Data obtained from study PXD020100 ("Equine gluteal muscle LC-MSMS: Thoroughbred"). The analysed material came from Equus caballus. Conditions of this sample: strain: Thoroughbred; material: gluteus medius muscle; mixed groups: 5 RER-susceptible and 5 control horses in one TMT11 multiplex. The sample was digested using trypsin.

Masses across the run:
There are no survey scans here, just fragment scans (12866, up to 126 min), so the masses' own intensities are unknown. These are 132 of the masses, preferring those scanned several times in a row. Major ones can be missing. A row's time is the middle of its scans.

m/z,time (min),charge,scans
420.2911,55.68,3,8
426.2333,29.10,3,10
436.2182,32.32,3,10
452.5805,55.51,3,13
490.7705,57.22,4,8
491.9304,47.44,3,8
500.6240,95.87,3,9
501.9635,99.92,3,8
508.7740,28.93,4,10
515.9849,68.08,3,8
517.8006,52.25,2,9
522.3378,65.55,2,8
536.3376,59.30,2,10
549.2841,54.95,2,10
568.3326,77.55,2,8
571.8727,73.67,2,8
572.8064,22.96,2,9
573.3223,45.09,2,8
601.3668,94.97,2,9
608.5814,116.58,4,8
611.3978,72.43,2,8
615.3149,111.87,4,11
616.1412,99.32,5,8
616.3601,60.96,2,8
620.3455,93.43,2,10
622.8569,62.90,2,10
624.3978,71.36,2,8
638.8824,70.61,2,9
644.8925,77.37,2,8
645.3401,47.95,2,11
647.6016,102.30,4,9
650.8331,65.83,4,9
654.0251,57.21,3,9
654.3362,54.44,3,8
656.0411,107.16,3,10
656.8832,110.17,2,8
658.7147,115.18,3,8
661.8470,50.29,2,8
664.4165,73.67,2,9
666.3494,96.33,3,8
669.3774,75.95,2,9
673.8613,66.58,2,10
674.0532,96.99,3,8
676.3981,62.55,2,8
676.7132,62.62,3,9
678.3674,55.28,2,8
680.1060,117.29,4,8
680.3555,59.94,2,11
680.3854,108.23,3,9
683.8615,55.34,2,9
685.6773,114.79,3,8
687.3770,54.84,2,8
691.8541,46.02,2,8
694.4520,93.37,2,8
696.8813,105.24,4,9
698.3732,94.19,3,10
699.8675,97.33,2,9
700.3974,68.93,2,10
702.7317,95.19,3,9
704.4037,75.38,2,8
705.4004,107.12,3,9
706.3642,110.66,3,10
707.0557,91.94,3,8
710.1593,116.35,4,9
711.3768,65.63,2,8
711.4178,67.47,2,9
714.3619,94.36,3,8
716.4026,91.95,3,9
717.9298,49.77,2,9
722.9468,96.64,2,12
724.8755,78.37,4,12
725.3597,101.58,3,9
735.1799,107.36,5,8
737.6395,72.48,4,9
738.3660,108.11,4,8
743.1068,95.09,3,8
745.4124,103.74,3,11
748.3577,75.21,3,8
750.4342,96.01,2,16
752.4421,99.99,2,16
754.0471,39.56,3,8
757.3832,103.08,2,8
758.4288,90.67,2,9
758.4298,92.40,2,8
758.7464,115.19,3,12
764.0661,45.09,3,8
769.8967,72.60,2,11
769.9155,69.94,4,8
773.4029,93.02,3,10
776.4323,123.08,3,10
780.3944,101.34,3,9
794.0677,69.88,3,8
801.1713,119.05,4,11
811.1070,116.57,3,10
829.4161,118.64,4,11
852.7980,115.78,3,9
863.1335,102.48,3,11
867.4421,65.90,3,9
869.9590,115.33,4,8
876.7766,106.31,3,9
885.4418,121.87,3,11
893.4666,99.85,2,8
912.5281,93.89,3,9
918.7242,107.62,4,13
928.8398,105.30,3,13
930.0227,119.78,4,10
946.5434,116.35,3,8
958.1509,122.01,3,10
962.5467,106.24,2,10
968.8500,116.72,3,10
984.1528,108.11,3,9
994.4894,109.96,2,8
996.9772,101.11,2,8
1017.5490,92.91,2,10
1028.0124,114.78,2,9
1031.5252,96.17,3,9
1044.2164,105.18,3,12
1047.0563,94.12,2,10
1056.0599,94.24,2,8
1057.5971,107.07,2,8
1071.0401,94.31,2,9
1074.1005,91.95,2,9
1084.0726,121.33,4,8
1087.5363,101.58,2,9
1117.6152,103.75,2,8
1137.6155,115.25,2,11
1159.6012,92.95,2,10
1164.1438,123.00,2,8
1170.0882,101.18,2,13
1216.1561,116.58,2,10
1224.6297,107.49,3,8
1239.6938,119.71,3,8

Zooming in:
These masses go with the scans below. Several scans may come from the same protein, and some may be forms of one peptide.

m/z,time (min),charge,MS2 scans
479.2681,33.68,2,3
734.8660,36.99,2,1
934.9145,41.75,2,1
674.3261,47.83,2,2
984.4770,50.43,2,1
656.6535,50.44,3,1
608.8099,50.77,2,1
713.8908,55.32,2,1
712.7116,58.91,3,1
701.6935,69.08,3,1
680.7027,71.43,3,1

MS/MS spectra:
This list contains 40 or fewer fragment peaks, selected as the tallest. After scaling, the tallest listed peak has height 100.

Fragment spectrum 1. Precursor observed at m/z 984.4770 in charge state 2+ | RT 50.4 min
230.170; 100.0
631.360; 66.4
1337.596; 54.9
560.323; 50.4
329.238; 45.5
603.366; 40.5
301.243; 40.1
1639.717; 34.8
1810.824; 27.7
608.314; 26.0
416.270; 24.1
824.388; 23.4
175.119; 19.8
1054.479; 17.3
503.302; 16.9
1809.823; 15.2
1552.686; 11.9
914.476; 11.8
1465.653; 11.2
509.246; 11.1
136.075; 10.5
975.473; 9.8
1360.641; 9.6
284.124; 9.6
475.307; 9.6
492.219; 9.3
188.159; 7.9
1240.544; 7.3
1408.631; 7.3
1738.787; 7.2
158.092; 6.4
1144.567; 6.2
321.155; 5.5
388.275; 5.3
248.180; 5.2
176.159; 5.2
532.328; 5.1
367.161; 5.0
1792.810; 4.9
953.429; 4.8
Assignment: [TMT6plex]-VSSGAPGETESEVGGGYR - very high, 99%
Protein: Immunoglobulin-like and fibronectin type III domain-containing protein 1 (A0A3Q2HDI2)
Matched peaks: 136.075 is imm(Y); 158.092 is y1-NH3; 175.119 is y1; 230.170 is whole tag; 284.124 is internal PGE; 301.243 is a1; 321.155 is y2-NH3; 329.238 is b1; 388.275 is a2; 416.270 is b2; 475.307 is a3; 492.219 is y5-NH3; 503.302 is b3; 509.246 is y5; 532.328 is a4; 560.323 is b4; 603.366 is a5; 608.314 is y6; 631.360 is b5; 824.388 is y8; 914.476 is b8; 953.429 is y9; 975.473 is prec-H2O^2; 1054.479 is y10; 1144.567 is b10; 1240.544 is y12; 1337.596 is y13; 1360.641 is b12; 1408.631 is y14; 1465.653 is y15; 1552.686 is y16; 1639.717 is y17

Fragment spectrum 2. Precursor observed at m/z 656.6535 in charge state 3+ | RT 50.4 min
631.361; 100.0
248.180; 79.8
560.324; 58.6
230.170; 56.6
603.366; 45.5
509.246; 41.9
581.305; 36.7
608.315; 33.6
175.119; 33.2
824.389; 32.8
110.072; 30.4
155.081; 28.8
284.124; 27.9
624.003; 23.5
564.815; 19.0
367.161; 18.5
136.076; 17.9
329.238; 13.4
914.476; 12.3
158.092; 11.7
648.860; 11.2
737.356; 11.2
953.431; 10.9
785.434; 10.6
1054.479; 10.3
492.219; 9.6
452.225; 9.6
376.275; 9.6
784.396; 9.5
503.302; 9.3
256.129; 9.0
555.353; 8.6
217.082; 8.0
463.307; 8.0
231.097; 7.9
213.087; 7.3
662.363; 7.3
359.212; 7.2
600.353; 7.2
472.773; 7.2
Same neutral mass as scan 1, in a different charge state and at about the same time. The peaks in common include scan 1's b5, b8, y1, y5, y6, y8, y9 and y10.
Assignment: [TMT6plex]-VSSGAPGETESEVGGGYR - very high, 99%
Protein: Immunoglobulin-like and fibronectin type III domain-containing protein 1 (A0A3Q2HDI2)
Matched peaks: 136.076 is imm(Y); 155.081 is internal PG; 158.092 is y1-NH3; 175.119 is y1; 213.087 is internal ET-H2O; 217.082 is internal ES; 230.170 is whole tag; 231.097 is internal ET; 284.124 is internal PGE; 329.238 is b1; 452.225 is y4; 492.219 is y5-NH3; 503.302 is b3; 509.246 is y5; 560.324 is b4; 603.366 is a5; 608.315 is y6; 631.361 is b5; 737.356 is y7; 785.434 is b7; 824.389 is y8; 914.476 is b8; 953.431 is y9; 1054.479 is y10

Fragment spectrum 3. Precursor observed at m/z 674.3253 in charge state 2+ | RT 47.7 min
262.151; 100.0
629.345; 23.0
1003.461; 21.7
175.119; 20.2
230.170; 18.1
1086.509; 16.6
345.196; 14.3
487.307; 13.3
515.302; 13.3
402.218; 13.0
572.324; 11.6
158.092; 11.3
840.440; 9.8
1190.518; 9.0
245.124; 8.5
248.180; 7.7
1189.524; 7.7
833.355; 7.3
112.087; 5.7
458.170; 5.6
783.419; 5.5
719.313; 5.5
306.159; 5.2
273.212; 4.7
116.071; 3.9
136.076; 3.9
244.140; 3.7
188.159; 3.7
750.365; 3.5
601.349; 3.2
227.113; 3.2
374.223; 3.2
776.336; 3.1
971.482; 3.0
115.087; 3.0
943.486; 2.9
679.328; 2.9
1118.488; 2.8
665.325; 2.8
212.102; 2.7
Assignment: [TMT6plex]-DGLGGPGGMDSR - very high, 99%
Protein: Immunoglobulin-like and fibronectin type III domain-containing protein 1 (A0A3Q2HDI2)
Matched peaks: 112.087 is imm(R-NH3); 158.092 is y1-NH3; 175.119 is y1; 212.102 is internal GGP; 230.170 is whole tag; 244.140 is y2-H2O; 245.124 is y2-NH3; 262.151 is y2; 345.196 is b1; 374.223 is a2; 402.218 is b2; 458.170 is internal PGGMD; 487.307 is a3; 515.302 is b3; 572.324 is b4; 601.349 is a5; 629.345 is b5; 665.325 is prec-H2O^2; 719.313 is y7; 776.336 is y8; 783.419 is b7; 833.355 is y9; 840.440 is b8; 943.486 is a9; 971.482 is b9; 1003.461 is y11; 1086.509 is b10

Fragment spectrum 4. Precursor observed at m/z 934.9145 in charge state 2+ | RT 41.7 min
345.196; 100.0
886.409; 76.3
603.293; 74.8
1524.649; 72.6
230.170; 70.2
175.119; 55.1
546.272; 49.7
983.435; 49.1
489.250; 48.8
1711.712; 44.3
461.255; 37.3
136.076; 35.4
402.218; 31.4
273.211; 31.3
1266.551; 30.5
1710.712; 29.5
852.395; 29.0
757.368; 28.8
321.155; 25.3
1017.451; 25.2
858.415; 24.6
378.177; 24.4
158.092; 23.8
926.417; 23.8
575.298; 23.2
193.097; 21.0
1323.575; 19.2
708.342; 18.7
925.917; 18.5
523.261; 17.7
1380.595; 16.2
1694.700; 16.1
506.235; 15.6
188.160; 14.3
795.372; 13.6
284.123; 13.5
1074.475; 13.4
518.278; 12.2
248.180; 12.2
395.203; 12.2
Assignment: [TMT6plex]-DGSGGPGEMGSGQGAGYR - very high, 99%
Protein: Immunoglobulin-like and fibronectin type III domain-containing protein 1 (A0A3Q2HDI2)
Matched peaks: 136.076 is imm(Y); 158.092 is y1-NH3; 175.119 is y1; 230.170 is whole tag; 284.123 is internal PGE; 321.155 is y2-NH3; 345.196 is b1; 378.177 is y3-NH3; 395.203 is y3; 402.218 is b2; 461.255 is a3; 489.250 is b3; 506.235 is y5-NH3; 518.278 is a4; 523.261 is y5; 546.272 is b4; 575.298 is a5; 603.293 is b5; 708.342 is y7; 757.368 is b7; 795.372 is y8; 852.395 is y9; 858.415 is a8; 886.409 is b8; 925.917 is prec-H2O^2; 926.417 is prec-NH3^2; 983.435 is y10; 1017.451 is b9; 1074.475 is b10; 1266.551 is y13; 1323.575 is y14; 1380.595 is y15; 1524.649 is y17

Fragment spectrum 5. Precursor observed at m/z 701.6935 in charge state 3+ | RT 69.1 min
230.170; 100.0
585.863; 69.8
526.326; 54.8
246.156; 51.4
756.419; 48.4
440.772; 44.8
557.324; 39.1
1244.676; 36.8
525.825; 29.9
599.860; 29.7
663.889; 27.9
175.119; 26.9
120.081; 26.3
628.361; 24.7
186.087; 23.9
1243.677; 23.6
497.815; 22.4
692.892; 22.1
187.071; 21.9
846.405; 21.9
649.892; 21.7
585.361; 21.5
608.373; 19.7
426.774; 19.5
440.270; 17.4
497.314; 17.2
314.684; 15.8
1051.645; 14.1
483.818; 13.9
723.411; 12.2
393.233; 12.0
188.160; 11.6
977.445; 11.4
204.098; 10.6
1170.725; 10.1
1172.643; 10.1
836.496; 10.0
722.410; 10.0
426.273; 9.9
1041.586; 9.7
Assignment: [TMT6plex]-GGVGGAQVTGLMGSGQGVDAR - high, 90%
Protein: Immunoglobulin-like and fibronectin type III domain-containing protein 1 (A0A3Q2HDI2)
Matched peaks: 175.119 is y1; 186.087 is internal GGA; 230.170 is whole tag; 246.156 is y2; 557.324 is b5; 628.361 is b6; 756.419 is b7; 846.405 is y9; 977.445 is y10

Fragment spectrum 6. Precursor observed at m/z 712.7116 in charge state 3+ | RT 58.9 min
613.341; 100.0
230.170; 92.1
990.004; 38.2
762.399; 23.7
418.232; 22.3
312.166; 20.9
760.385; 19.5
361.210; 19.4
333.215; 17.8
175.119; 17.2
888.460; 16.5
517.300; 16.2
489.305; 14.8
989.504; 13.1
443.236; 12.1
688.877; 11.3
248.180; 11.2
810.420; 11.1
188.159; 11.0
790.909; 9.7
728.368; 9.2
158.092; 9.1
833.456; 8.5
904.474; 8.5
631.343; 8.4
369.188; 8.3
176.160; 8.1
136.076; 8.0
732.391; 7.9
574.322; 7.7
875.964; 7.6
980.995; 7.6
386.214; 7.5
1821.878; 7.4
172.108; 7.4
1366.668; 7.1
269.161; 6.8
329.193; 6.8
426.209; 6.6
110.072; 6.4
Assignment: [TMT6plex]-MGVGGEAGYK[TMT6plex]DGLGGPGR - very high, 99%
Protein: Immunoglobulin-like and fibronectin type III domain-containing protein 1 (A0A3Q2HDI2)
Matched peaks: 136.076 is imm(Y); 158.092 is y1-NH3; 175.119 is y1; 230.170 is whole tag; 312.166 is y3-NH3; 329.193 is y3; 333.215 is a1; 361.210 is b1; 369.188 is y4-NH3; 386.214 is y4; 418.232 is b2; 426.209 is y5-NH3; 443.236 is y5; 489.305 is a3; 517.300 is b3; 574.322 is b4; 613.341 is y7; 631.343 is b5; 688.877 is y12^2; 728.368 is y8; 732.391 is a6; 760.385 is b6; 762.399 is b11^2; 790.909 is b12^2; 810.420 is y15^2; 875.964 is b14^2; 904.474 is b15^2

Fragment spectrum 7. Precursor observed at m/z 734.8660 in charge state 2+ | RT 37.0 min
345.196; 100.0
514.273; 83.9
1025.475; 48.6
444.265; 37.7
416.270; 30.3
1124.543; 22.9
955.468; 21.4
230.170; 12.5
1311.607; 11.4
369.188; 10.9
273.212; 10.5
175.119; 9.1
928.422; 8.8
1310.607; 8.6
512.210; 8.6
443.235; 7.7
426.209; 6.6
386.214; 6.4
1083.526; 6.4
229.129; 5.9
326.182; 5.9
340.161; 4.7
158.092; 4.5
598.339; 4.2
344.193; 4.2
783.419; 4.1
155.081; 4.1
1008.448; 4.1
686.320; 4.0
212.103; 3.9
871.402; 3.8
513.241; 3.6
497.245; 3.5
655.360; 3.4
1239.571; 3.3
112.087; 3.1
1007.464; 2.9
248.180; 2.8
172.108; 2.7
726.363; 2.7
Assignment: [TMT6plex]-DVPGGQGDAGPGGR - very high, 99%
Protein: Immunoglobulin-like and fibronectin type III domain-containing protein 1 (A0A3Q2HDI2)
Matched peaks: 112.087 is imm(R-NH3); 155.081 is internal PG; 158.092 is y1-NH3; 175.119 is y1; 212.103 is internal PGG; 230.170 is whole tag; 340.161 is internal PGGQ; 345.196 is b1; 369.188 is y4-NH3; 386.214 is y4; 416.270 is a2; 426.209 is y5-NH3; 443.235 is y5; 444.265 is b2; 497.245 is y6-NH3; 512.210 is internal PGGQGD; 513.241 is y12^2; 514.273 is y6; 598.339 is b4; 655.360 is b5; 686.320 is y8; 726.363 is prec-NH3^2; 783.419 is b6; 871.402 is y10; 928.422 is y11; 955.468 is b8; 1007.464 is y12-H2O; 1008.448 is y12-NH3; 1025.475 is y12; 1083.526 is b10; 1124.543 is y13

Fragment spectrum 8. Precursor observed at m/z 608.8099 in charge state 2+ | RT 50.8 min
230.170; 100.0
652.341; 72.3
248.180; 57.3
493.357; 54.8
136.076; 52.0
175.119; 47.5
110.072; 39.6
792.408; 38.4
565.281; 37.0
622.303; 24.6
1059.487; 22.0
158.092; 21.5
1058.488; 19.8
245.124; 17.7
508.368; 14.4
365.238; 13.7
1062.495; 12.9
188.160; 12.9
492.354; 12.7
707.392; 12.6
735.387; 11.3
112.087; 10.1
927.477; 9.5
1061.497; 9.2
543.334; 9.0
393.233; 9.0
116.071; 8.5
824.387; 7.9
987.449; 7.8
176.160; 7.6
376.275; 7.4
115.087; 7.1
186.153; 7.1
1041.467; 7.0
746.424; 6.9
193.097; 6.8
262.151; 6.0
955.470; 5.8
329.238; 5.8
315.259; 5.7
Assignment: [TMT6plex]-YGDGLGYSR - very high, 99%
Protein: Immunoglobulin-like and fibronectin type III domain-containing protein 1 (A0A3Q2HDI2)
Matched peaks: 112.087 is imm(R-NH3); 136.076 is imm(Y); 158.092 is y1-NH3; 175.119 is y1; 230.170 is whole tag; 245.124 is y2-NH3; 262.151 is y2; 365.238 is a1; 393.233 is b1; 565.281 is b3; 622.303 is b4; 652.341 is y6; 707.392 is a5; 735.387 is b5; 792.408 is b6; 824.387 is y8; 927.477 is a7; 955.470 is b7

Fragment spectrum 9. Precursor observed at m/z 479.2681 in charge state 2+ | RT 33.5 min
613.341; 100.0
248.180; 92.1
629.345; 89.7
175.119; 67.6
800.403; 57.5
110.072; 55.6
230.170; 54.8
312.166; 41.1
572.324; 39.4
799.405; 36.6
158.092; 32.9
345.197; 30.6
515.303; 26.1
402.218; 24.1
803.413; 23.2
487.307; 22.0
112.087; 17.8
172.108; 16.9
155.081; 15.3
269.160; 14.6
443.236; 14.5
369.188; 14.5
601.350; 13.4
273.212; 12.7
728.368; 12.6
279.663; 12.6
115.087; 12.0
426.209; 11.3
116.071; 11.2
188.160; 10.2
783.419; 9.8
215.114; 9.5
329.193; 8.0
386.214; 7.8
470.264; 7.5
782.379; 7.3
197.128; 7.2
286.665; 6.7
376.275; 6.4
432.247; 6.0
Against scan 6, the neutral mass is about 1178.59 Da lighter. Shared peaks include that scan's y1, y3, y4, y5 and y7.
Assignment: [TMT6plex]-DGLGGPGR - very high, 99%
Protein: Immunoglobulin-like and fibronectin type III domain-containing protein 1 (A0A3Q2HDI2)
Matched peaks: 112.087 is imm(R-NH3); 155.081 is internal GP; 158.092 is y1-NH3; 175.119 is y1; 215.114 is y2-NH3; 230.170 is whole tag; 312.166 is y3-NH3; 329.193 is y3; 345.197 is b1; 369.188 is y4-NH3; 386.214 is y4; 402.218 is b2; 426.209 is y5-NH3; 443.236 is y5; 470.264 is prec-H2O^2; 487.307 is a3; 515.303 is b3; 572.324 is b4; 601.350 is a5; 613.341 is y7; 629.345 is b5; 783.419 is b7

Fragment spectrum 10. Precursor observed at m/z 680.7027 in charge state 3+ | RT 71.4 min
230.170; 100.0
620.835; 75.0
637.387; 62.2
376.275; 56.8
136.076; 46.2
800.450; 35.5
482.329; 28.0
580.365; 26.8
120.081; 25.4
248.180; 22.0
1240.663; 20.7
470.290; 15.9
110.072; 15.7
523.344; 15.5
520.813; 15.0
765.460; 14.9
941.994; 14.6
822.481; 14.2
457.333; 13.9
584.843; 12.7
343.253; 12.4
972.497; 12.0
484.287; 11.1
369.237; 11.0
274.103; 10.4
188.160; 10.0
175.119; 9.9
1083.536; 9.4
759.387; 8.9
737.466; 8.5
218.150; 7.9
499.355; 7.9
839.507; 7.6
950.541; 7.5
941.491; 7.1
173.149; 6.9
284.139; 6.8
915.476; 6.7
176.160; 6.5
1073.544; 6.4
Assignment: [TMT6plex]-IRPWGQTGDYGGFK[TMT6plex] - very high, 99%
Protein: Immunoglobulin-like and fibronectin type III domain-containing protein 1 (A0A3Q2HDI2)
Matched peaks: 120.081 is imm(F); 136.076 is imm(Y); 230.170 is whole tag; 274.103 is internal TGD; 284.139 is internal PW; 343.253 is b1; 376.275 is y1; 482.329 is b2-NH3; 484.287 is b6^2; 499.355 is b2; 523.344 is y2; 580.365 is y3; 620.835 is b9^2; 637.387 is y4; 759.387 is b12^2; 765.460 is b4-NH3; 800.450 is y5; 822.481 is b5-NH3; 839.507 is b5; 915.476 is y6; 950.541 is b6-NH3; 972.497 is y7; 1073.544 is y8; 1240.663 is b9

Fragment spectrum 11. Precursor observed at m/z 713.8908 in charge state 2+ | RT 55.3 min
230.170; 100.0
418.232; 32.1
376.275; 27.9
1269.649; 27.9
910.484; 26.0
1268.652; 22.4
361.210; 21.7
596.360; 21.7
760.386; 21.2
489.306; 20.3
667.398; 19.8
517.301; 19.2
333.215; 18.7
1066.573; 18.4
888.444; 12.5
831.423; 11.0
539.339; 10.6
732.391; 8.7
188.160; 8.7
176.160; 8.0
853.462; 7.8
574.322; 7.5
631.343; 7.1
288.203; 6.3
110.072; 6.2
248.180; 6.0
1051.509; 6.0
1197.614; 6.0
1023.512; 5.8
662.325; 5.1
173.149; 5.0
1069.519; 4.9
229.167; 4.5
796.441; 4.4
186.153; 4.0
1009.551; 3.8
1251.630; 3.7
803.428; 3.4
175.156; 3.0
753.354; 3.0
Relative to scan 6, the neutral mass is about 709.35 Da lighter. Recurring here: that scan's b1, b2, b3, b4, b5 and b6.
Assignment: [TMT6plex]-MGVGGEAGYK[TMT6plex] - very high, 99%
Protein: Immunoglobulin-like and fibronectin type III domain-containing protein 1 (A0A3Q2HDI2)
Matched peaks: 230.170 is whole tag; 333.215 is a1; 361.210 is b1; 376.275 is y1; 418.232 is b2; 489.306 is a3; 517.301 is b3; 539.339 is y2; 574.322 is b4; 596.360 is y3; 631.343 is b5; 667.398 is y4; 732.391 is a6; 760.386 is b6; 796.441 is y5; 803.428 is a7; 831.423 is b7; 853.462 is y6; 888.444 is b8; 910.484 is y7; 1009.551 is y8; 1023.512 is a9; 1051.509 is b9; 1066.573 is y9

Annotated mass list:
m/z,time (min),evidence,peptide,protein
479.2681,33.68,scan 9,[TMT6plex]-DGLGGPGR,Immunoglobulin-like and fibronectin type III domain-containing protein 1 (A0A3Q2HDI2)
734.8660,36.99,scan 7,[TMT6plex]-DVPGGQGDAGPGGR,Immunoglobulin-like and fibronectin type III domain-containing protein 1 (A0A3Q2HDI2)
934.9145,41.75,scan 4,[TMT6plex]-DGSGGPGEMGSGQGAGYR,Immunoglobulin-like and fibronectin type III domain-containing protein 1 (A0A3Q2HDI2)
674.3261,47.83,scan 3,[TMT6plex]-DGLGGPGGMDSR,Immunoglobulin-like and fibronectin type III domain-containing protein 1 (A0A3Q2HDI2)
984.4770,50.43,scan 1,[TMT6plex]-VSSGAPGETESEVGGGYR,Immunoglobulin-like and fibronectin type III domain-containing protein 1 (A0A3Q2HDI2)
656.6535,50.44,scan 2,[TMT6plex]-VSSGAPGETESEVGGGYR,Immunoglobulin-like and fibronectin type III domain-containing protein 1 (A0A3Q2HDI2)
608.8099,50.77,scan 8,[TMT6plex]-YGDGLGYSR,Immunoglobulin-like and fibronectin type III domain-containing protein 1 (A0A3Q2HDI2)
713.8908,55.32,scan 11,[TMT6plex]-MGVGGEAGYK[TMT6plex],Immunoglobulin-like and fibronectin type III domain-containing protein 1 (A0A3Q2HDI2)
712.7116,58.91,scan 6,[TMT6plex]-MGVGGEAGYK[TMT6plex]DGLGGPGR,Immunoglobulin-like and fibronectin type III domain-containing protein 1 (A0A3Q2HDI2)
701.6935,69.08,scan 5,[TMT6plex]-GGVGGAQVTGLMGSGQGVDAR,Immunoglobulin-like and fibronectin type III domain-containing protein 1 (A0A3Q2HDI2)
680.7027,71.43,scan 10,[TMT6plex]-IRPWGQTGDYGGFK[TMT6plex],Immunoglobulin-like and fibronectin type III domain-containing protein 1 (A0A3Q2HDI2)

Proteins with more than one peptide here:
- Scans 1, 2, 3, 4, 5, 6, 7, 8, 9, 10 and 11: 10 peptides of Immunoglobulin-like and fibronectin type III domain-containing protein 1 (A0A3Q2HDI2). These scans cover residues 861-881, 938-958, 970-1005, 1058-1071, 1116-1129 and 1248-1273 of its 2645 residues.